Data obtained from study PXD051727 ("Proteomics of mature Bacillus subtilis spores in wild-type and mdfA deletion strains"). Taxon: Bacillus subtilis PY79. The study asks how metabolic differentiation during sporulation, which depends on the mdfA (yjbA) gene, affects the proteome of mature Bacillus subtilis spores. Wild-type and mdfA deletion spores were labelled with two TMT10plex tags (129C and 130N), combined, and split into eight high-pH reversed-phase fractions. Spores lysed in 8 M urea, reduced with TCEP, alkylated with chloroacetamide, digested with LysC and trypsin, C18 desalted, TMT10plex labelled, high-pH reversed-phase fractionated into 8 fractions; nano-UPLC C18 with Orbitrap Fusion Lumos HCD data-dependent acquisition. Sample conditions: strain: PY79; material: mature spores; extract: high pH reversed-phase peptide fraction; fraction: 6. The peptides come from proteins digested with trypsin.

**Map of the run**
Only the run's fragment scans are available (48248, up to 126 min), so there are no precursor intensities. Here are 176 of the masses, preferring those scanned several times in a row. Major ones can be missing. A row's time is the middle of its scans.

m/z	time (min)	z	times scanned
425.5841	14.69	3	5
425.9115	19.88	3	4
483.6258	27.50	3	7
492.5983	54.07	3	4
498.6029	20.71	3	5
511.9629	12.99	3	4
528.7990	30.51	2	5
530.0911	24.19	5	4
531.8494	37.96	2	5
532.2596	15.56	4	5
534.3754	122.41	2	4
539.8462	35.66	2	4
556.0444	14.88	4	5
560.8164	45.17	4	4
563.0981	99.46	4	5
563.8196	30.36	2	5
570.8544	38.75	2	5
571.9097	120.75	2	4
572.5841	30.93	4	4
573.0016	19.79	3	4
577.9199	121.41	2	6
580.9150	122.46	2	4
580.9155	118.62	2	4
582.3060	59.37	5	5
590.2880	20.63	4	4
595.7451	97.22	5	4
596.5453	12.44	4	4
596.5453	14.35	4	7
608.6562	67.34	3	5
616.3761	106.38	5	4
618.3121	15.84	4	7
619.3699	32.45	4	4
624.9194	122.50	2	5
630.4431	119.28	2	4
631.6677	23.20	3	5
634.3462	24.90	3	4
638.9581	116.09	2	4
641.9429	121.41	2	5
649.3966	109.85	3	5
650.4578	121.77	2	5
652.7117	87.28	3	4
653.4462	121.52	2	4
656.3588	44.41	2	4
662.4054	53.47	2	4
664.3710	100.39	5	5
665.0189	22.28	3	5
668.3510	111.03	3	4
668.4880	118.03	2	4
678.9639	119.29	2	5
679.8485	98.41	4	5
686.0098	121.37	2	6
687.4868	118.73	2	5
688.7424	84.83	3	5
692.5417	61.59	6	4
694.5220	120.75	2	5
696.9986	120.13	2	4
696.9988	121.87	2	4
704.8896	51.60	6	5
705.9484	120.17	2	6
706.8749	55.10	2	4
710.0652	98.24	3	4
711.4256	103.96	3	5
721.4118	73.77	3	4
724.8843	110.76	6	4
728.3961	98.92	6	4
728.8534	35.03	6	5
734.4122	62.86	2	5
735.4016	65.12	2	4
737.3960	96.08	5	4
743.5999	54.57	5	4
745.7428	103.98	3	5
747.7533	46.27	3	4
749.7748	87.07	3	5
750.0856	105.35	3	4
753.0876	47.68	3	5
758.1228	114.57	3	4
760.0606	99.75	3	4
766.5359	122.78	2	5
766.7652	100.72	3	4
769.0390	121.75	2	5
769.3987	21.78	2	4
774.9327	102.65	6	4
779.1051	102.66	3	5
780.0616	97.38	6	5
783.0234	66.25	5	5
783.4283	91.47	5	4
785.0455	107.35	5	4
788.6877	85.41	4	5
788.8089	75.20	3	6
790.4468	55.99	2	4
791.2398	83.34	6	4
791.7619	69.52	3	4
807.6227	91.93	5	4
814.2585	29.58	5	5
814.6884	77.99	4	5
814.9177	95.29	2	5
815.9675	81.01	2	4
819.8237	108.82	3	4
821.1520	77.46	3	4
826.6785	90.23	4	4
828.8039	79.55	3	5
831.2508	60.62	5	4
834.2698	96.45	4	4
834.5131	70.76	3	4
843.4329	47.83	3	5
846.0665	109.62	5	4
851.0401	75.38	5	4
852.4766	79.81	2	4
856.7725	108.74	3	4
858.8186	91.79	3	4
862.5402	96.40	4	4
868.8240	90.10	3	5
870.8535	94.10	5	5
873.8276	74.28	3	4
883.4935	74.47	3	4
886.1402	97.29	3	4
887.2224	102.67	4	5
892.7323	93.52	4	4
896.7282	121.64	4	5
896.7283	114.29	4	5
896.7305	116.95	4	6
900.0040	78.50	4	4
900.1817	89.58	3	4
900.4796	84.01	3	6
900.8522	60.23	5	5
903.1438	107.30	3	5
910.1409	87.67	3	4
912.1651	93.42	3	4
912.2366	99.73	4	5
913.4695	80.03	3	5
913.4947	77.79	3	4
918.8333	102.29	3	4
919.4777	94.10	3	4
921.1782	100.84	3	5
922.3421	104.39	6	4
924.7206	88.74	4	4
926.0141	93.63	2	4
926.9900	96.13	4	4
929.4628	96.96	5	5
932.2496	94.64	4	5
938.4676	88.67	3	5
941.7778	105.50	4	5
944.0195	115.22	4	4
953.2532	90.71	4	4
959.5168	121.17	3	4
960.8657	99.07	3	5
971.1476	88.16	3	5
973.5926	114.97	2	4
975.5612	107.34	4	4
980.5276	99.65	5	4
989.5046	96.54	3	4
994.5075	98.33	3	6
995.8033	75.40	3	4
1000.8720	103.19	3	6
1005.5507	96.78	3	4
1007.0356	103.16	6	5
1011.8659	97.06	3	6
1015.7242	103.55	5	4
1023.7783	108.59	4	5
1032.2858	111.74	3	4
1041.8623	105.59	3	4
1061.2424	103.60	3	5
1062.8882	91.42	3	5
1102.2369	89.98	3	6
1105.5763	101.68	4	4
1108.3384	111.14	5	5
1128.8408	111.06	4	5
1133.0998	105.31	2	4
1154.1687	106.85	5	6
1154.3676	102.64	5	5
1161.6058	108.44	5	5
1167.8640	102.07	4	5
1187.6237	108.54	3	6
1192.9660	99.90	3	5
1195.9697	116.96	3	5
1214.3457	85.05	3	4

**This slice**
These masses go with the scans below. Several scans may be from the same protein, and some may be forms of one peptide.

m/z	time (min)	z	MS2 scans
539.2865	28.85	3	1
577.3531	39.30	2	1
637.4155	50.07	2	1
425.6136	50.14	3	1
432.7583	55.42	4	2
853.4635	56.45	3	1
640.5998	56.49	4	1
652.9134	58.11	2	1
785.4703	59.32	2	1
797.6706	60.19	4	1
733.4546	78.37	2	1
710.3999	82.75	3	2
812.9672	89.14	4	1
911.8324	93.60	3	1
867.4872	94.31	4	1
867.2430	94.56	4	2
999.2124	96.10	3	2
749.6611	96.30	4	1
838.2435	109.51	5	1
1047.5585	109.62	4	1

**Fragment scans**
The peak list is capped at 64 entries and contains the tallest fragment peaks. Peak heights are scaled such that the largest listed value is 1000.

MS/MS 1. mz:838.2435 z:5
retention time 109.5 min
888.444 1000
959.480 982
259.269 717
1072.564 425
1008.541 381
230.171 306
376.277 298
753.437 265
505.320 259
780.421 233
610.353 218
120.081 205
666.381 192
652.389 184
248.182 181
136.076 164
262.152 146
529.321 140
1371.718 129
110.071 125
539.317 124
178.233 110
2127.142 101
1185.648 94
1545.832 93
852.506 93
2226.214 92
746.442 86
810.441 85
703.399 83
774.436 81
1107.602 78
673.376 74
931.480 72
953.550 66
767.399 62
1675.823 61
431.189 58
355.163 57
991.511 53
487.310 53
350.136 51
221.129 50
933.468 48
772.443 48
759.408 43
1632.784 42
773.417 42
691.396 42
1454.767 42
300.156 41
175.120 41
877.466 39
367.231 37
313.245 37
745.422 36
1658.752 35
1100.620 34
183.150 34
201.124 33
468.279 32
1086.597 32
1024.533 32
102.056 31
Plausible peptides: {"[TMT6plex]-HTAAYDALIADYLTNVVGEK[TMT6plex]EPEQFTVTFEK[TMT6plex]": 0.90}
Source protein: Bifunctional purine biosynthesis protein PurH (purH, P12048)
Explained peaks:
376.277	y1+ +K[TMT6plex]
505.320	y2+ +E
652.389	y3+ +F
753.437	y4+ +T
852.506	y5+ +V
953.550	y6+ +T
1100.620	y7+ +F
1454.767	y10+ +PEQ
2127.142	y14+
2226.214	y15+ +V
367.231	b1+ +[TMT6plex]-H
468.279	b2+ +T
539.317	b3+ +A
610.353	b4+ +A
773.417	b5+ +Y
888.444	b6+ +D
959.480	b7+ +A
1072.564	b8+ +L
1185.648	b9+ +I
1371.718	b11+ +AD
487.310	y2-H2O+
745.422	a5+
201.124	int TV
300.156	int DAL
350.136	int AYD
355.163	int PEQ
673.376	int GEK[TMT6plex]E
102.056	imm. E
110.071	imm. H
120.081	imm. F
136.076	imm. Y
230.171	intact tag

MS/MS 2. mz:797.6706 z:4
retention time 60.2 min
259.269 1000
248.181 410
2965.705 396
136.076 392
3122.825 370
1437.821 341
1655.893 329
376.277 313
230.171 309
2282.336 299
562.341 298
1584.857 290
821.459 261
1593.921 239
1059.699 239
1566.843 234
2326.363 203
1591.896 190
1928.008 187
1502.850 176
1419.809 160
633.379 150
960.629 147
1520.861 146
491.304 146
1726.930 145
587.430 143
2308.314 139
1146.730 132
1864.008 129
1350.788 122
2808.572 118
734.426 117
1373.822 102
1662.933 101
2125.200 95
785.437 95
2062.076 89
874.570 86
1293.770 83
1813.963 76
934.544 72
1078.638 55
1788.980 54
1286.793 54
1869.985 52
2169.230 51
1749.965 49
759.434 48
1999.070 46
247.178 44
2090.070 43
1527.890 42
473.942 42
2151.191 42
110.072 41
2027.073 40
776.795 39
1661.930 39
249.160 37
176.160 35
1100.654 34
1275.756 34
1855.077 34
Plausible peptides: {"[TMT6plex]-K[TMT6plex]PIYVSM[Oxidation]GSM[Oxidation]AASGGYYISTAADK[TMT6plex]": 0.99}
Source protein: Putative signal peptide peptidase SppA (sppA, O34525)
Explained peaks:
376.277	y1+ +K[TMT6plex]
491.304	y2+ +D
562.341	y3+ +A
633.379	y4+ +A
734.426	y5+ +T
821.459	y6+ +S
934.544	y7+ +I
587.430	b1+ +[TMT6plex]-K[TMT6plex]
960.629	b4+ +PIY
1059.699	b5+ +V
1146.730	b6+ +S
1293.770	b7+ +M[Oxidation]
1350.788	b8+ +G
1437.821	b9+ +S
1584.857	b10+ +M[Oxidation]
1655.893	b11+ +A
1726.930	b12+ +A
1813.963	b13+ +S
1928.008	b15+ +GG
1275.756	b7-H2O+
1286.793	b8-CH4SO+
1373.822	b9-CH4SO+
1419.809	b9-H2O+
1520.861	b10-CH4SO+
1566.843	b10-H2O+
1591.896	b11-CH4SO+
1662.933	b12-CH4SO+
1749.965	b13-CH4SO+
1864.008	b15-CH4SO+
2027.073	b16-CH4SO+
136.076	imm. Y
230.171	intact tag

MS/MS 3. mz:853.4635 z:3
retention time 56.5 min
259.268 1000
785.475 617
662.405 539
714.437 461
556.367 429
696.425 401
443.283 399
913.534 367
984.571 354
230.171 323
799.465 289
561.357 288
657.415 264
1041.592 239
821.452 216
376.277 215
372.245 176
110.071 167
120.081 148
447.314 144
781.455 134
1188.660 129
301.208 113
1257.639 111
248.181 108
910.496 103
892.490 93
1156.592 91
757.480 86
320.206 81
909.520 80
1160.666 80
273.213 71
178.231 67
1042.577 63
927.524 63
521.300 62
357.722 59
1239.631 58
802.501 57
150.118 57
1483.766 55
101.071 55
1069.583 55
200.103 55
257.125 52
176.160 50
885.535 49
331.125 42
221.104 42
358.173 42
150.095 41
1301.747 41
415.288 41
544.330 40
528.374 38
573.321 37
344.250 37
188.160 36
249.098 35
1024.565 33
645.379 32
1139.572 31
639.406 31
Plausible peptides: {"[TMT6plex]-AAALTGAQAGFLTNDQHTNAK[TMT6plex]": 0.99}
Source protein: Aspartokinase 1 (dapG, Q04795)
Explained peaks:
376.277	y1+ +K[TMT6plex]
447.314	y2+ +A
561.357	y3+ +N
662.405	y4+ +T
799.465	y5+ +H
927.524	y6+ +Q
1156.592	y8+ +ND
1257.639	y9+ +T
301.208	b1+ +[TMT6plex]-A
372.245	b2+ +A
443.283	b3+ +A
556.367	b4+ +L
657.415	b5+ +T
714.437	b6+ +G
785.475	b7+ +A
913.534	b8+ +Q
984.571	b9+ +A
1041.592	b10+ +G
1188.660	b11+ +F
1301.747	b12+ +L
544.330	y3-NH3+
645.379	y4-NH3+
781.455	y5-H2O+
909.520	y6-H2O+
910.496	y6-NH3+
1139.572	y8-NH3+
1239.631	y9-H2O+
639.406	b5-H2O+
696.425	b6-H2O+
1024.565	b10-NH3+
273.213	a1+
344.250	a2+
415.288	a3+
528.374	a4+
757.480	a7+
885.535	a8+
1160.666	a11+
200.103	int AQ
257.125	int GAQ
331.125	int TND
358.173	int TGAQ
101.071	imm. Q
110.071	imm. H
120.081	imm. F
230.171	intact tag

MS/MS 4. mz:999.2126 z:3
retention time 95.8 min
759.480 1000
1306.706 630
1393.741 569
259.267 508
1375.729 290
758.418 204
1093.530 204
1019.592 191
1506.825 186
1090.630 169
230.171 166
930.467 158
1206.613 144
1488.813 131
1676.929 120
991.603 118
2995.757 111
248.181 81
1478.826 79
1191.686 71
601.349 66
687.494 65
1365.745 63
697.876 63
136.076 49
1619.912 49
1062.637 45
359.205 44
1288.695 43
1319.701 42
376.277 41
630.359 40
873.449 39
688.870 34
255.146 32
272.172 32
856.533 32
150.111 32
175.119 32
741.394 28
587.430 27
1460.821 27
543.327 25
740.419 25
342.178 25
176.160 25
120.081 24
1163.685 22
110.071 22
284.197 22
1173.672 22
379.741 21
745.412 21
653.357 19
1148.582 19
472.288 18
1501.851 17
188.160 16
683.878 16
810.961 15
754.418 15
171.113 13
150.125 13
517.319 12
Plausible peptides: {"[TMT6plex]-K[TMT6plex]GDPYATDSLLGLLYGDQSAISPR": 0.99}
Source protein: Aspartokinase 1 (dapG, Q04795)
Explained peaks:
175.119	y1+ +R
272.172	y2+ +P
359.205	y3+ +S
472.288	y4+ +I
543.327	y5+ +A
630.359	y6+ +S
758.418	y7+ +Q
873.449	y8+ +D
930.467	y9+ +G
1093.530	y10+ +Y
1206.613	y11+ +L
1319.701	y12+ +L
688.870	y13++ +G
745.412	y14++ +L
587.430	b1+ +[TMT6plex]-K[TMT6plex]
759.480	b3+ +GD
856.533	b4+ +P
1019.592	b5+ +Y
1090.630	b6+ +A
1191.686	b7+ +T
1306.706	b8+ +D
1393.741	b9+ +S
1506.825	b10+ +L
1619.912	b11+ +L
1676.929	b12+ +G
255.146	y2-NH3+
342.178	y3-NH3+
741.394	y7-NH3+
1173.672	b7-H2O+
1288.695	b8-H2O+
1375.729	b9-H2O+
1488.813	b10-H2O+
991.603	a5+
1062.637	a6+
1163.685	a7+
1365.745	a9+
1478.826	a10+
171.113	int LG
284.197	int LLG
136.076	imm. Y
230.171	intact tag

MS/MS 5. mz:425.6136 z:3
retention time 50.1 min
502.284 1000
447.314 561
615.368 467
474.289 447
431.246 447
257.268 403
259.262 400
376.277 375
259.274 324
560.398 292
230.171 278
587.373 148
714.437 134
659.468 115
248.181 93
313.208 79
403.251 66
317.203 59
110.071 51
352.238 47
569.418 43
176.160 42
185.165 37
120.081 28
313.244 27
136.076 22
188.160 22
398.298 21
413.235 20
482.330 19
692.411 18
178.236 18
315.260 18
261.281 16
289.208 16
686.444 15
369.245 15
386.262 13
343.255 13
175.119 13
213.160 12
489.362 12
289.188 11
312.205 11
Plausible peptides: {"[TMT6plex]-SNAIVLAK[TMT6plex] selected as M+1": 0.99}
Source protein: Bifunctional purine biosynthesis protein PurH (purH, P12048)
Explained peaks:
376.277	y1+ +K[TMT6plex]
447.314	y2+ +A
560.398	y3+ +L
659.468	y4+ +V
317.203	b1+ +[TMT6plex]-S
431.246	b2+ +N
502.284	b3+ +A
615.368	b4+ +I
714.437	b5+ +V
413.235	b2-H2O+
289.208	a1+
403.251	a2+
474.289	a3+
587.373	a4+
686.444	a5+
185.165	int IV-CO
213.160	int IV
230.171	intact tag

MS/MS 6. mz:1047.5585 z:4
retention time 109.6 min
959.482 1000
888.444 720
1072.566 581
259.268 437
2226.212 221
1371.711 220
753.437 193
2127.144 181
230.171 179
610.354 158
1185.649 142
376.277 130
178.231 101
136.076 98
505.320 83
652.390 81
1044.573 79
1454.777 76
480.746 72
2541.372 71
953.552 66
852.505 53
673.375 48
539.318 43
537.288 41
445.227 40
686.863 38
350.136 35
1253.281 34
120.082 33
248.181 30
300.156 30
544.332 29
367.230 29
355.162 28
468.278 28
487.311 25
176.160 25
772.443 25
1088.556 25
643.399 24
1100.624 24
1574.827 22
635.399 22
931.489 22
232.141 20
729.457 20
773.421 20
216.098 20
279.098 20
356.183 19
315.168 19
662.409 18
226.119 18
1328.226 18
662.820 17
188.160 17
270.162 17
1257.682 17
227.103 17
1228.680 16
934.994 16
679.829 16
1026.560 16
The same neutral mass as scan 1, in a different charge state and at about the same time. The peaks in common include that scan's y3+, y4+, y5+, y6+, y7+, y10+, y14+ and y15+.
Plausible peptides: {"[TMT6plex]-HTAAYDALIADYLTNVVGEK[TMT6plex]EPEQFTVTFEK[TMT6plex]": 0.99}
Source protein: Bifunctional purine biosynthesis protein PurH (purH, P12048)
Explained peaks:
376.277	y1+ +K[TMT6plex]
505.320	y2+ +E
652.390	y3+ +F
753.437	y4+ +T
852.505	y5+ +V
953.552	y6+ +T
1100.624	y7+ +F
1228.680	y8+ +Q
1454.777	y10+ +PE
2127.144	y14+
2226.212	y15+ +V
367.230	b1+ +[TMT6plex]-H
468.278	b2+ +T
539.318	b3+ +A
270.162	b3++
610.354	b4+ +A
773.421	b5+ +Y
888.444	b6+ +D
959.482	b7+ +A
1072.566	b8+ +L
1185.649	b9+ +I
1371.711	b11+ +AD
487.311	y2-H2O+
1026.560	y13-H2O++
931.489	a7+
1044.573	a8+
216.098	int TN
227.103	int EP
279.098	int YD
300.156	int DAL
315.168	int TNV
350.136	int AYD
355.162	int PEQ
544.332	int GEK[TMT6plex]
643.399	int VGEK[TMT6plex]
673.375	int GEK[TMT6plex]E
120.082	imm. F
136.076	imm. Y
230.171	intact tag

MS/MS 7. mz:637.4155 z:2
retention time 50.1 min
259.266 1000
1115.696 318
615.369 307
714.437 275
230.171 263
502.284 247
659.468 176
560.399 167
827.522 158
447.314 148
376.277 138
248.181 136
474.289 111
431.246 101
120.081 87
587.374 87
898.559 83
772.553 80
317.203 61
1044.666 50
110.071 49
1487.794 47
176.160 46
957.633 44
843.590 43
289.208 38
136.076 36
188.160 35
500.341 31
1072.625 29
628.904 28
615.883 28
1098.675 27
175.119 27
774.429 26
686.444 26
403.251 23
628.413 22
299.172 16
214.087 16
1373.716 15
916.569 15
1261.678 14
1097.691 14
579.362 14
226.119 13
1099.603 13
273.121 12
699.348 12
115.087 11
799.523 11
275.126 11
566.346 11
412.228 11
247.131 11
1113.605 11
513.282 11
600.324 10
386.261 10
Plausible peptides: {"[TMT6plex]-SNAIVLAK[TMT6plex]": 0.99}
Source protein: Bifunctional purine biosynthesis protein PurH (purH, P12048)
Explained peaks:
376.277	y1+ +K[TMT6plex]
447.314	y2+ +A
560.399	y3+ +L
659.468	y4+ +V
772.553	y5+ +I
843.590	y6+ +A
957.633	y7+ +N
317.203	b1+ +[TMT6plex]-S
431.246	b2+ +N
502.284	b3+ +A
615.369	b4+ +I
714.437	b5+ +V
827.522	b6+ +L
898.559	b7+ +A
289.208	a1+
403.251	a2+
474.289	a3+
587.374	a4+
686.444	a5+
799.523	a6+
628.413	p-H2O++
628.904	p-NH3++
299.172	int NAI
230.171	intact tag

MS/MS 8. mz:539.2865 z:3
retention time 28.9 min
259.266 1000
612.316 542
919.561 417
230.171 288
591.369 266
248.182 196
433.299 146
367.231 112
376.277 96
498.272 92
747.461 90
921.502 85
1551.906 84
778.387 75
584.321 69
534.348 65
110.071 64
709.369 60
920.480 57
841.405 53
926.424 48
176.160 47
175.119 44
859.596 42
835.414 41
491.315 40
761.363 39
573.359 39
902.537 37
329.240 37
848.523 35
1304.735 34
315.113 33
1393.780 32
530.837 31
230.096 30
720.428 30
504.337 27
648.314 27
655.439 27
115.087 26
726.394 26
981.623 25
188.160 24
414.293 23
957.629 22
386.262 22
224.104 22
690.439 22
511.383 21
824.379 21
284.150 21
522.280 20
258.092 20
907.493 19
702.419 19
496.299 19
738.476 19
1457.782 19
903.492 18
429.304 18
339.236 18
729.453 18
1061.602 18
Plausible peptides: {"[TMT6plex]-HMNPC[Carbamidomethyl]GVGTGK[TMT6plex]": 0.99}
Source protein: Bifunctional purine biosynthesis protein PurH (purH, P12048)
Explained peaks:
376.277	y1+ +K[TMT6plex]
433.299	y2+ +G
534.348	y3+ +T
591.369	y4+ +G
690.439	y5+ +V
747.461	y6+ +G
907.493	y7+ +C[Carbamidomethyl]
367.231	b1+ +[TMT6plex]-H
498.272	b2+ +M
612.316	b3+ +N
709.369	b4+ +P
926.424	b6+ +C[Carbamidomethyl]G
573.359	y4-H2O+
729.453	y6-H2O+
339.236	a1+
584.321	a3+
315.113	int PC[Carbamidomethyl]G
110.071	imm. H
230.171	intact tag

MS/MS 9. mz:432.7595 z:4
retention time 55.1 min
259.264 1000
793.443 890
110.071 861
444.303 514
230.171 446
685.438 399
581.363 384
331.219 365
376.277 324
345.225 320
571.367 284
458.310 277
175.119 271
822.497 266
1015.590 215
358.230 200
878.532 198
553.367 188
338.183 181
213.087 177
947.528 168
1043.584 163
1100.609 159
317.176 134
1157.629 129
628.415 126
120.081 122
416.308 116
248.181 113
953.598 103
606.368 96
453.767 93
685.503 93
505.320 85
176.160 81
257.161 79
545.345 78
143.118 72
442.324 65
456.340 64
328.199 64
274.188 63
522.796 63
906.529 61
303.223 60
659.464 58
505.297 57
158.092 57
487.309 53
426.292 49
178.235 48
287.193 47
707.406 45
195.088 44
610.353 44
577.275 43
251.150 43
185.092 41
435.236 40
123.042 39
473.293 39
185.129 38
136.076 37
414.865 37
Plausible peptides: {"[TMT6plex]-TLHPN[Deamidated]IHGGLLAVR": 0.98}
Source protein: Bifunctional purine biosynthesis protein PurH (purH, P12048)
Explained peaks:
175.119	y1+ +R
274.188	y2+ +V
345.225	y3+ +A
458.310	y4+ +L
628.415	y6+ +GL
685.438	y7+ +G
822.497	y8+ +H
331.219	b1+ +[TMT6plex]-T
444.303	b2+ +L
581.363	b3+ +H
793.443	b5+ +PN[Deamidated]
906.529	b6+ +I
453.767	b6++
1043.584	b7+ +H
1100.609	b8+ +G
1157.629	b9+ +G
158.092	y1-NH3+
257.161	y2-NH3+
328.199	y3-NH3+
426.292	b2-H2O+
303.223	a1+
416.308	a2+
553.367	a3+
878.532	a6+
1015.590	a7+
185.092	int PN[Deamidated]-CO
185.129	int LA
195.088	int HG
213.087	int PN[Deamidated]
251.150	int LH
577.275	int PN[Deamidated]IHGG
110.071	imm. H
230.171	intact tag

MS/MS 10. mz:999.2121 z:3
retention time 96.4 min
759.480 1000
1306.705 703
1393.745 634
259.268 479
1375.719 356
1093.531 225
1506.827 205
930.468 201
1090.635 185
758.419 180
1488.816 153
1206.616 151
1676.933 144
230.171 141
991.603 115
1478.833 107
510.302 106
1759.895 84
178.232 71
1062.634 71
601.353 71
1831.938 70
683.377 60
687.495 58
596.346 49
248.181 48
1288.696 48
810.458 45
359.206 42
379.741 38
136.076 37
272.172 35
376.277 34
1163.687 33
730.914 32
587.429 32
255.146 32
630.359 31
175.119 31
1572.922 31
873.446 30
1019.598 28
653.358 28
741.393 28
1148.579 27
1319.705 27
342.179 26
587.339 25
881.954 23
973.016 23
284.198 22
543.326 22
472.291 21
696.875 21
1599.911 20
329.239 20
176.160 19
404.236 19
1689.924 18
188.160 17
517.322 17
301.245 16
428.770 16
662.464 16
Same precursor as scan 4. Shared peaks include scan 4's y5+, y6+, y7+, y8+, y9+, y10+, y11+ and y12+.
Plausible peptides: {"[TMT6plex]-K[TMT6plex]GDPYATDSLLGLLYGDQSAISPR": 0.99}
Source protein: Aspartokinase 1 (dapG, Q04795)
Explained peaks:
175.119	y1+ +R
272.172	y2+ +P
359.206	y3+ +S
472.291	y4+ +I
543.326	y5+ +A
630.359	y6+ +S
758.419	y7+ +Q
873.446	y8+ +D
930.468	y9+ +G
1093.531	y10+ +Y
1206.616	y11+ +L
1319.705	y12+ +L
1689.924	y16+
587.429	b1+ +[TMT6plex]-K[TMT6plex]
759.480	b3+ +GD
428.770	b4++ +P
1019.598	b5+ +Y
510.302	b5++
1090.635	b6+ +A
596.346	b7++ +T
1306.705	b8+ +D
1393.745	b9+ +S
1506.827	b10+ +L
810.458	b11++ +L
1676.933	b12+ +G
255.146	y2-NH3+
342.179	y3-NH3+
741.393	y7-NH3+
587.339	b7-H2O++
1288.696	b8-H2O+
1488.816	b10-H2O+
991.603	a5+
1062.634	a6+
1478.833	a10+
284.198	int LLG
136.076	imm. Y
230.171	intact tag

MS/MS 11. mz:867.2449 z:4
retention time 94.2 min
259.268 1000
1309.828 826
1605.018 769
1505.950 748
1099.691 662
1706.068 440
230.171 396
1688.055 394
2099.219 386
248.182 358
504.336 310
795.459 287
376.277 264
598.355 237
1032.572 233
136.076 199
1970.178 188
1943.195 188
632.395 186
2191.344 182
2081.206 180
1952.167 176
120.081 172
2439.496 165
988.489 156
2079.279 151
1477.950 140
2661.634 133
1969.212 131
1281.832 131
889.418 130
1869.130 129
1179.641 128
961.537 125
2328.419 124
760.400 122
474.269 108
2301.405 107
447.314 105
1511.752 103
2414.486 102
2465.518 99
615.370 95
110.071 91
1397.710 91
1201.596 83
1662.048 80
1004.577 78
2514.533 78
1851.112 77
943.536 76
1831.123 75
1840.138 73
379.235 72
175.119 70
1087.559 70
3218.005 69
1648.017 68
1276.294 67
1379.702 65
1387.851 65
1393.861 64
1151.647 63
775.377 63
Plausible peptides: {"[TMT6plex]-VVENAK[TMT6plex]PLPVVTYTEIC[Carbamidomethyl]NLAYQGAK[TMT6plex] selected as M+1": 0.95}
Source protein: Aspartokinase 1 (dapG, Q04795)
Explained peaks:
376.277	y1+ +K[TMT6plex]
447.314	y2+ +A
504.336	y3+ +G
632.395	y4+ +Q
795.459	y5+ +Y
1099.691	b6+
1309.828	b8+ +PL
1505.950	b10+ +PV
1605.018	b11+ +V
1706.068	b12+ +T
1869.130	b13+ +Y
1970.178	b14+ +T
2099.219	b15+ +E
615.370	y4-NH3+
1688.055	b12-H2O+
1851.112	b13-H2O+
1952.167	b14-H2O+
2081.206	b15-H2O+
1281.832	a8+
1477.950	a10+
136.076	imm. Y
230.171	intact tag

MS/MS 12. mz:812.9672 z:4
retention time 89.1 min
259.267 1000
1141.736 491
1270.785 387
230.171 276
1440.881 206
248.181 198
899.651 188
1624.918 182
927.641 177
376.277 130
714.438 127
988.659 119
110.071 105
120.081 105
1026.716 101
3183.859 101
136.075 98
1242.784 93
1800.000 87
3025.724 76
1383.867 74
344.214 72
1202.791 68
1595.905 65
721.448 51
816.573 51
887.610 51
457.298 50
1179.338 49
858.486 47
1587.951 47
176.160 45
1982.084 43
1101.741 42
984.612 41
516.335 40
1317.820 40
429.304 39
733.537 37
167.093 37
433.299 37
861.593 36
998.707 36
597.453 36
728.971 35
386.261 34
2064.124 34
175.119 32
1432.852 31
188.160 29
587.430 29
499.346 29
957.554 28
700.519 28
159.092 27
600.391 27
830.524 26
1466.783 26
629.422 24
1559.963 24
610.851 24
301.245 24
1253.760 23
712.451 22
Plausible peptides: {"[TMT6plex]-K[TMT6plex]LNLVDELGFYDDTITAM[Oxidation]K[TMT6plex]K[TMT6plex] selected as M+2": 0.99}
Source protein: Putative signal peptide peptidase SppA (sppA, O34525)
Explained peaks:
376.277	y1+ +K[TMT6plex]
733.537	y2+ +K[TMT6plex]
587.430	b1+ +[TMT6plex]-K[TMT6plex]
700.519	b2+ +L
927.641	b4+ +NL
1026.716	b5+ +V
1141.736	b6+ +D
1270.785	b7+ +E
1383.867	b8+ +L
1440.881	b9+ +G
1587.951	b10+ +F
816.573	y3-CH4SO+
887.610	y4-CH4SO+
988.659	y5-CH4SO+
1101.741	y6-CH4SO+
1202.791	y7-CH4SO+
1317.820	y8-CH4SO+
1432.852	y9-CH4SO+
1595.905	y10-CH4SO+
1800.000	y12-CH4SO+
1253.760	b7-NH3+
2064.124	b14-H2O+
899.651	a4+
1242.784	a7+
1559.963	a10+
120.081	imm. F
136.075	imm. Y
230.171	intact tag

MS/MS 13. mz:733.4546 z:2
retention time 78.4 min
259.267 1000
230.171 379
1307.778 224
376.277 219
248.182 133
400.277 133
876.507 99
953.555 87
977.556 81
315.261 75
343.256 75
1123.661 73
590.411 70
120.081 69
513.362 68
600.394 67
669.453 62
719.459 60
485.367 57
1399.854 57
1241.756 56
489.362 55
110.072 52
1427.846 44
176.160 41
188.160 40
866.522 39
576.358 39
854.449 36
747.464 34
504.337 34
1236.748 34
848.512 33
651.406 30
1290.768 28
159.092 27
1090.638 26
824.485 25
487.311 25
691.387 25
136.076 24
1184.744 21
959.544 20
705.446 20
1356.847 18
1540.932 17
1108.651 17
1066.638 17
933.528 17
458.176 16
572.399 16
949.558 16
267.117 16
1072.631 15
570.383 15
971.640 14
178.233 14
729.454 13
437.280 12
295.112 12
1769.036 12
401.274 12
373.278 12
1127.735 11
Plausible peptides: {"[TMT6plex]-LGISFETIK[TMT6plex]": 0.99}
Source protein: Putative signal peptide peptidase SppA (sppA, O34525)
Explained peaks:
376.277	y1+ +K[TMT6plex]
489.362	y2+ +I
590.411	y3+ +T
719.459	y4+ +E
866.522	y5+ +F
953.555	y6+ +S
1066.638	y7+ +I
1123.661	y8+ +G
343.256	b1+ +[TMT6plex]-L
400.277	b2+ +G
513.362	b3+ +I
600.394	b4+ +S
747.464	b5+ +F
876.507	b6+ +E
977.556	b7+ +T
1090.638	b8+ +I
572.399	y3-H2O+
848.512	y5-H2O+
729.454	b5-H2O+
959.544	b7-H2O+
1072.631	b8-H2O+
315.261	a1+
485.367	a3+
949.558	a7+
120.081	imm. F
230.171	intact tag

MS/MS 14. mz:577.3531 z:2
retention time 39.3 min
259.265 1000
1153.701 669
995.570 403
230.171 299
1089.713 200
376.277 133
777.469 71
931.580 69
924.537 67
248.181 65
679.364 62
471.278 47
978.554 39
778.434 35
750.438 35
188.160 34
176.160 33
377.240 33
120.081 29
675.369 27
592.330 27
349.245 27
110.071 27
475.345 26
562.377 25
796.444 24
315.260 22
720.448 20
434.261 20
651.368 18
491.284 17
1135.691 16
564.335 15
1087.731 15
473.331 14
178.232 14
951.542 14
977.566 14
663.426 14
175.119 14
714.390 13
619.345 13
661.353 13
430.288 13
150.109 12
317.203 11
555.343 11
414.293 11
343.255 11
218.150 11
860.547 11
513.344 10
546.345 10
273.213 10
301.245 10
Plausible peptides: {"[TMT6plex]-FGGTSVK[TMT6plex]": 0.90}
Source protein: Aspartokinase 1 (dapG, Q04795)
Explained peaks:
376.277	y1+ +K[TMT6plex]
475.345	y2+ +V
562.377	y3+ +S
663.426	y4+ +T
720.448	y5+ +G
777.469	y6+ +G
377.240	b1+ +[TMT6plex]-F
434.261	b2+ +G
491.284	b3+ +G
592.330	b4+ +T
679.364	b5+ +S
778.434	b6+ +V
661.353	b5-H2O+
349.245	a1+
564.335	a4+
651.368	a5+
750.438	a6+
1153.701	p+
120.081	imm. F
230.171	intact tag

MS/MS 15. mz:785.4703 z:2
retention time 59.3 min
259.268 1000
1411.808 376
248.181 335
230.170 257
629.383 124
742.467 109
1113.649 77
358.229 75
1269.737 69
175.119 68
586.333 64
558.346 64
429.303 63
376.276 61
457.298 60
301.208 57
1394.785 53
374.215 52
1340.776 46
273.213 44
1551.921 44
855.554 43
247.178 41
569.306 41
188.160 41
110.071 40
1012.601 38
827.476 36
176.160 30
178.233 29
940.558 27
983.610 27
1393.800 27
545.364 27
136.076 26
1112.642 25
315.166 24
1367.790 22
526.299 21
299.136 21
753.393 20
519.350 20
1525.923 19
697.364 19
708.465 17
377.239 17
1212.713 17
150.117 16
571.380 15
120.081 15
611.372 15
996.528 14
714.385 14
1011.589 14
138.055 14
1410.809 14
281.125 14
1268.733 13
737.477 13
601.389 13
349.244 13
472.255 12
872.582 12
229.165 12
Plausible peptides: {"[TMT6plex]-AGVTAIIQPGGSIR selected as M+1": 0.99}
Source protein: Bifunctional purine biosynthesis protein PurH (purH, P12048)
Explained peaks:
175.119	y1+ +R
586.333	y6+
714.385	y7+ +Q
827.476	y8+ +I
940.558	y9+ +I
1011.589	y10+ +A
1112.642	y11+ +T
1268.733	y13+ +GV
301.208	b1+ +[TMT6plex]-A
358.229	b2+ +G
457.298	b3+ +V
558.346	b4+ +T
629.383	b5+ +A
742.467	b6+ +I
855.554	b7+ +I
983.610	b8+ +Q
472.255	y5-NH3+
569.306	y6-NH3+
697.364	y7-NH3+
611.372	b5-H2O+
273.213	a1+
429.303	a3+
601.389	a5+
299.136	int PGGS
315.166	int GGSI
230.170	intact tag
1012.601	y10+ M+1
1113.649	y11+ M+1
1269.737	y13+ M+1

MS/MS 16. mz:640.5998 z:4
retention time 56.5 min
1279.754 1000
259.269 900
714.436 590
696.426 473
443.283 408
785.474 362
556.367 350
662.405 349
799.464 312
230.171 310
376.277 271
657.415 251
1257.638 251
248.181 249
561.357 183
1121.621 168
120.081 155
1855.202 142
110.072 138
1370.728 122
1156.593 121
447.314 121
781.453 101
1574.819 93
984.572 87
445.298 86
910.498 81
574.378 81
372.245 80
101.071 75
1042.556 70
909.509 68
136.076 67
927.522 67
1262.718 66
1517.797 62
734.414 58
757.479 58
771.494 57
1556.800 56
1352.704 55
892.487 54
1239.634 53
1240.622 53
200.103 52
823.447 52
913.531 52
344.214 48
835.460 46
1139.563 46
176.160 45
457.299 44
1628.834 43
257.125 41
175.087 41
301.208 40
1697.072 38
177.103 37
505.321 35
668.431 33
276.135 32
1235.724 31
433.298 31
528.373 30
Plausible peptides: {"[TMT6plex]-AAALTGAQAGFLTNDQHTNAK[TMT6plex] selected as M+1": 0.99}
Source protein: Aspartokinase 1 (dapG, Q04795)
Explained peaks:
376.277	y1+ +K[TMT6plex]
447.314	y2+ +A
561.357	y3+ +N
662.405	y4+ +T
799.464	y5+ +H
927.522	y6+ +Q
1042.556	y7+ +D
1156.593	y8+ +N
1257.638	y9+ +T
1370.728	y10+ +L
1517.797	y11+ +F
1574.819	y12+ +G
301.208	b1+ +[TMT6plex]-A
372.245	b2+ +A
443.283	b3+ +A
556.367	b4+ +L
657.415	b5+ +T
714.436	b6+ +G
785.474	b7+ +A
913.531	b8+ +Q
984.572	b9+ +A
781.453	y5-H2O+
909.509	y6-H2O+
910.498	y6-NH3+
1139.563	y8-NH3+
1239.634	y9-H2O+
1240.622	y9-NH3+
1352.704	y10-H2O+
1556.800	y12-H2O+
1628.834	y13-NH3+
696.426	b6-H2O+
528.373	a4+
757.479	a7+
200.103	int AQ
257.125	int GAQ
276.135	int AGF
101.071	imm. Q
110.072	imm. H
120.081	imm. F
230.171	intact tag

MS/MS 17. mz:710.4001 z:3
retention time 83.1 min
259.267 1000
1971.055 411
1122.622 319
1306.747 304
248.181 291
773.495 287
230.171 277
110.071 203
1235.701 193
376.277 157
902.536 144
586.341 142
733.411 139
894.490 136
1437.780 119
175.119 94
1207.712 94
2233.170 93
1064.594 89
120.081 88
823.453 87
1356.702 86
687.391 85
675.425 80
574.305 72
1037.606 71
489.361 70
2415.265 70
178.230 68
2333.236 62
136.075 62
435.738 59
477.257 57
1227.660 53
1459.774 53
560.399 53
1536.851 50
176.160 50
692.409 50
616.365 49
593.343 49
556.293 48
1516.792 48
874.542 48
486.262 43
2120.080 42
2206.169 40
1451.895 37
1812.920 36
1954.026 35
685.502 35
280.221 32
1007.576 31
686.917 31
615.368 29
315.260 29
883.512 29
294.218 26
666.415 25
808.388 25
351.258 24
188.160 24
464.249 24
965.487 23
Plausible peptides: {"[TMT6plex]-K[TMT6plex]ADEYGIAMVFTGIR": 0.99}
Source protein: Bifunctional purine biosynthesis protein PurH (purH, P12048)
Explained peaks:
175.119	y1+ +R
593.343	y5+
692.409	y6+ +V
823.453	y7+ +M
894.490	y8+ +A
1007.576	y9+ +I
1064.594	y10+ +G
1227.660	y11+ +Y
1356.702	y12+ +E
294.218	b1++ +[TMT6plex]-K[TMT6plex]
773.495	b3+ +AD
902.536	b4+ +E
1122.622	b6+ +YG
1235.701	b7+ +I
1306.747	b8+ +A
1437.780	b9+ +M
1536.851	b10+ +V
874.542	a4+
1207.712	a7+
120.081	imm. F
136.075	imm. Y
230.171	intact tag

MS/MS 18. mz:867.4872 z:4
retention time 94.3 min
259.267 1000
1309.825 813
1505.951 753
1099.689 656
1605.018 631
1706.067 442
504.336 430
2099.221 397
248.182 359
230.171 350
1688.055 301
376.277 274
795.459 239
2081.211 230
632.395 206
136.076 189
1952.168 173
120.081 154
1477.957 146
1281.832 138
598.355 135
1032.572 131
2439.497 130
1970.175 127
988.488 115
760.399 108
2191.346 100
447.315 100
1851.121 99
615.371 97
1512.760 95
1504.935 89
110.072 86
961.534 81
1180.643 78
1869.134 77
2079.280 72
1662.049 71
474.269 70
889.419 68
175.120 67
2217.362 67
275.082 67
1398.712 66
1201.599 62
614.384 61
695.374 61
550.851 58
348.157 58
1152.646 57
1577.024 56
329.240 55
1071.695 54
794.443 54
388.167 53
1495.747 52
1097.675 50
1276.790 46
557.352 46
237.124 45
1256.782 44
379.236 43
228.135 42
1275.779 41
Plausible peptides: {"[TMT6plex]-VVENAK[TMT6plex]PLPVVTYTEIC[Carbamidomethyl]N[Deamidated]LAYQGAK[TMT6plex] selected as M+1": 0.75, "[TMT6plex]-VVENAK[TMT6plex]PLPVVTYTEIC[Carbamidomethyl]NLAYQGAK[TMT6plex] selected as M+2": 0.15}
Source protein: Aspartokinase 1 (dapG, Q04795)
Explained peaks for the first candidate:
376.277	y1+ +K[TMT6plex]
447.315	y2+ +A
504.336	y3+ +G
632.395	y4+ +Q
795.459	y5+ +Y
329.240	b1+ +[TMT6plex]-V
557.352	b3+ +VE
1099.689	b6+ +NAK[TMT6plex]
1309.825	b8+ +PL
1505.951	b10+ +PV
1605.018	b11+ +V
1706.067	b12+ +T
1869.134	b13+ +Y
1970.175	b14+ +T
2099.221	b15+ +E
614.384	y4-H2O+
615.371	y4-NH3+
1688.055	b12-H2O+
1851.121	b13-H2O+
1952.168	b14-H2O+
2081.211	b15-H2O+
1071.695	a6+
1281.832	a8+
1477.957	a10+
1577.024	a11+
136.076	imm. Y
230.171	intact tag

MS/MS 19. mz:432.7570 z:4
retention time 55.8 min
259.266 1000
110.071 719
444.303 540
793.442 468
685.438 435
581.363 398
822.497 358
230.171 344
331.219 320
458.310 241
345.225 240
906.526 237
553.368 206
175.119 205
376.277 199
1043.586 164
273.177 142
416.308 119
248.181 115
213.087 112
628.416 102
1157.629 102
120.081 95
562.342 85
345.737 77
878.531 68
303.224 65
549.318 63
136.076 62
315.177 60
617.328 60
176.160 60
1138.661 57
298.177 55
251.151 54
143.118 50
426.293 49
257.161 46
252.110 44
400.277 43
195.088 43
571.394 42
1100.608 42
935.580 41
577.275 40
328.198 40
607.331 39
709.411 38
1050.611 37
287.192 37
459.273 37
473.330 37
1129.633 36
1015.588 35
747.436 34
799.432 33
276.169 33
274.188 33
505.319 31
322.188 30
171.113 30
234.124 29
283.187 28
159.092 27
Same precursor as scan 9. Recurring here: that scan's b9+, y1+, y2+, y3+, y4+, y6+, y7+ and y8+.
Plausible peptides: {"[TMT6plex]-TLHPN[Deamidated]IHGGLLAVR": 0.99}
Source protein: Bifunctional purine biosynthesis protein PurH (purH, P12048)
Explained peaks:
175.119	y1+ +R
274.188	y2+ +V
345.225	y3+ +A
458.310	y4+ +L
571.394	y5+ +L
628.416	y6+ +G
685.438	y7+ +G
822.497	y8+ +H
935.580	y9+ +I
1050.611	y10+ +N[Deamidated]
331.219	b1+ +[TMT6plex]-T
444.303	b2+ +L
581.363	b3+ +H
793.442	b5+ +PN[Deamidated]
906.526	b6+ +I
1043.586	b7+ +H
1100.608	b8+ +G
1157.629	b9+ +G
257.161	y2-NH3+
328.198	y3-NH3+
426.293	b2-H2O+
303.224	a1+
416.308	a2+
553.368	a3+
878.531	a6+
1015.588	a7+
1129.633	a9+
143.118	int GL-CO
171.113	int GL
195.088	int HG
213.087	int PN[Deamidated]
251.151	int LH
252.110	int HGG
577.275	int PN[Deamidated]IHGG
110.071	imm. H
230.171	intact tag

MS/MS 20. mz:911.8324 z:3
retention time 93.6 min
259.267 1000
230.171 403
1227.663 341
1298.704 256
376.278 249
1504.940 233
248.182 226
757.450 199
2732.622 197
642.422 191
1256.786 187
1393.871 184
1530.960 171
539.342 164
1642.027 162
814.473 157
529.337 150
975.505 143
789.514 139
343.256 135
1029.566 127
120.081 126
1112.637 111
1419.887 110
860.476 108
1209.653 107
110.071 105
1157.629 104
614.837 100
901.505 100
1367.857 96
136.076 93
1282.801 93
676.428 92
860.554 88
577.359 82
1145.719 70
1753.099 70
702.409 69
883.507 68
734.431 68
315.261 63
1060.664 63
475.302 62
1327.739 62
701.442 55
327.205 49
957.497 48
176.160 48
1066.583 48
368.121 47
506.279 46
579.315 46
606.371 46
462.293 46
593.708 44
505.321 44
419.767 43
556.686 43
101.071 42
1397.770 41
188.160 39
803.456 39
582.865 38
Plausible peptides: {"[TMT6plex]-LFSVLAN[Deamidated]HDAVVVAGFQGATEK[TMT6plex] selected as M+1": 0.80, "[TMT6plex]-LFSVLAN[Deamidated]HDAVVVAGFQ[Deamidated]GATEK[TMT6plex]": 0.10}
Source protein: Aspartokinase 1 (dapG, Q04795)
Explained peaks for the first candidate:
376.278	y1+ +K[TMT6plex]
505.321	y2+ +E
606.371	y3+ +T
734.431	y5+ +GA
1066.583	y8+ +GFQ
343.256	b1+ +[TMT6plex]-L
577.359	b3+ +FS
676.428	b4+ +V
789.514	b5+ +L
860.554	b6+ +A
1112.637	b8+ +N[Deamidated]H
1227.663	b9+ +D
1298.704	b10+ +A
1397.770	b11+ +V
1209.653	b9-H2O+
315.261	a1+
327.205	int VVAG
368.121	int N[Deamidated]HD
101.071	imm. Q
110.071	imm. H
120.081	imm. F
230.171	intact tag

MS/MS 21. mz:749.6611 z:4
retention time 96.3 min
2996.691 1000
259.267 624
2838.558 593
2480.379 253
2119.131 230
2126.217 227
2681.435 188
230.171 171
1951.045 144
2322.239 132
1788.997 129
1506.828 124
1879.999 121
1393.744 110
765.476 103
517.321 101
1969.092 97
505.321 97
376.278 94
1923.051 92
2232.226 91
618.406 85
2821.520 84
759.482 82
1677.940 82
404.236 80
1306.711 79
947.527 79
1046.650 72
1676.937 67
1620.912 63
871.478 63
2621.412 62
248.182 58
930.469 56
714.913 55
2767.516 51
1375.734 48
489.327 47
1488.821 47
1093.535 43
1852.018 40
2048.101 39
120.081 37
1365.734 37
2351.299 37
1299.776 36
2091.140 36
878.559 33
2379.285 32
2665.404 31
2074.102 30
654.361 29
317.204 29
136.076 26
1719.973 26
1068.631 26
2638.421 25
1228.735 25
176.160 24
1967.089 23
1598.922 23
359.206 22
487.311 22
Same neutral mass as scan 4, at another charge and at about the same time. Recurring here: scan 4's b3+, b8+, b9+, b10+, b12+, y3+, y9+ and y10+.
Plausible peptides: {"[TMT6plex]-K[TMT6plex]GDPYATDSLLGLLYGDQSAISPR": 0.90}
Source protein: Aspartokinase 1 (dapG, Q04795)
Explained peaks:
359.206	y3+ +SPR
930.469	y9+
1093.535	y10+ +Y
759.482	b3+ +[TMT6plex]-K[TMT6plex]GD
1306.711	b8+
1393.744	b9+ +S
1506.828	b10+ +L
1676.937	b12+ +LG
2821.520	b23+
1375.734	b9-H2O+
1488.821	b10-H2O+
136.076	imm. Y
230.171	intact tag
1677.940	b12+ M+1

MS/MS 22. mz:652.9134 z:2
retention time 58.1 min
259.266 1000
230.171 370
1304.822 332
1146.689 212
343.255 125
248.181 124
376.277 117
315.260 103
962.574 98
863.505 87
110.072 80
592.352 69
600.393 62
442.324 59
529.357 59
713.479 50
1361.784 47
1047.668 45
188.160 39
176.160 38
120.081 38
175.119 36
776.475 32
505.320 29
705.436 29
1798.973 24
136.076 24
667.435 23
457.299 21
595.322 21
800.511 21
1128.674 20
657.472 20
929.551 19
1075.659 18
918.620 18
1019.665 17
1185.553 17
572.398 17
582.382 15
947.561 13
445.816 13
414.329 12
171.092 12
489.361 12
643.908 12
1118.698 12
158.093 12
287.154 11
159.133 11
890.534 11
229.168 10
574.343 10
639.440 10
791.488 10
Plausible peptides: {"[TMT6plex]-IVSALSEK[TMT6plex]": 0.99}
Source protein: Aspartokinase 1 (dapG, Q04795)
Explained peaks:
376.277	y1+ +K[TMT6plex]
505.320	y2+ +E
592.352	y3+ +S
705.436	y4+ +L
776.475	y5+ +A
863.505	y6+ +S
962.574	y7+ +V
343.255	b1+ +[TMT6plex]-I
442.324	b2+ +V
529.357	b3+ +S
600.393	b4+ +A
713.479	b5+ +L
800.511	b6+ +S
929.551	b7+ +E
574.343	y3-H2O+
582.382	b4-H2O+
315.260	a1+
414.329	a2+
572.398	a4+
643.908	p-H2O++
1304.822	p+
230.171	intact tag

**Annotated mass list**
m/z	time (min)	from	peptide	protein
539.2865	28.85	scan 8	[TMT6plex]-HMNPC[Carbamidomethyl]GVGTGK[TMT6plex]	purH
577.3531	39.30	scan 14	[TMT6plex]-FGGTSVK[TMT6plex]	dapG
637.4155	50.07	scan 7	[TMT6plex]-SNAIVLAK[TMT6plex]	purH
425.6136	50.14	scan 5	[TMT6plex]-SNAIVLAK[TMT6plex] selected as M+1	purH
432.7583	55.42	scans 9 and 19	[TMT6plex]-TLHPN[Deamidated]IHGGLLAVR	purH
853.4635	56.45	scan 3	[TMT6plex]-AAALTGAQAGFLTNDQHTNAK[TMT6plex]	dapG
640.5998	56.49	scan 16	[TMT6plex]-AAALTGAQAGFLTNDQHTNAK[TMT6plex] selected as M+1	dapG
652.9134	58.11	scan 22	[TMT6plex]-IVSALSEK[TMT6plex]	dapG
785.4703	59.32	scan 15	[TMT6plex]-AGVTAIIQPGGSIR selected as M+1	purH
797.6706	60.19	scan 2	[TMT6plex]-K[TMT6plex]PIYVSM[Oxidation]GSM[Oxidation]AASGGYYISTAADK[TMT6plex]	sppA
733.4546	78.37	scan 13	[TMT6plex]-LGISFETIK[TMT6plex]	sppA
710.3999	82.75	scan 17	[TMT6plex]-K[TMT6plex]ADEYGIAMVFTGIR	purH
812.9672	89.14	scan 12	[TMT6plex]-K[TMT6plex]LNLVDELGFYDDTITAM[Oxidation]K[TMT6plex]K[TMT6plex] selected as M+2	sppA
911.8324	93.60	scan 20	[TMT6plex]-LFSVLAN[Deamidated]HDAVVVAGFQGATEK[TMT6plex] selected as M+1 (uncertain)	dapG
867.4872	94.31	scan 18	[TMT6plex]-VVENAK[TMT6plex]PLPVVTYTEIC[Carbamidomethyl]N[Deamidated]LAYQGAK[TMT6plex] selected as M+1 (uncertain)	dapG
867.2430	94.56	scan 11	[TMT6plex]-VVENAK[TMT6plex]PLPVVTYTEIC[Carbamidomethyl]NLAYQGAK[TMT6plex] selected as M+1	dapG
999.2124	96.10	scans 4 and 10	[TMT6plex]-K[TMT6plex]GDPYATDSLLGLLYGDQSAISPR	dapG
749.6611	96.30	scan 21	[TMT6plex]-K[TMT6plex]GDPYATDSLLGLLYGDQSAISPR	dapG
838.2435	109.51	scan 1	[TMT6plex]-HTAAYDALIADYLTNVVGEK[TMT6plex]EPEQFTVTFEK[TMT6plex]	purH
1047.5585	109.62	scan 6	[TMT6plex]-HTAAYDALIADYLTNVVGEK[TMT6plex]EPEQFTVTFEK[TMT6plex]	purH

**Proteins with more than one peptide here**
- Scans 1, 5, 6, 7, 8, 9, 15, 17 and 19: 6 peptides of Bifunctional purine biosynthesis protein PurH (purH, P12048). These scans cover residues 66-79, 179-209, 275-285, 415-422, 474-487 and 494-508 of its 512 residues.
- Scans 2, 12 and 13: 3 peptides of Putative signal peptide peptidase SppA (sppA, O34525). These scans cover residues 135-158, 186-194 and 258-277 of its 335 residues.
- Scans 3, 4, 10, 11, 14, 16, 18, 20, 21 and 22: 6 peptides of Aspartokinase 1 (dapG, Q04795). These scans cover residues 8-14, 46-69, 97-117, 126-147, 190-214 and 359-366 of its 404 residues.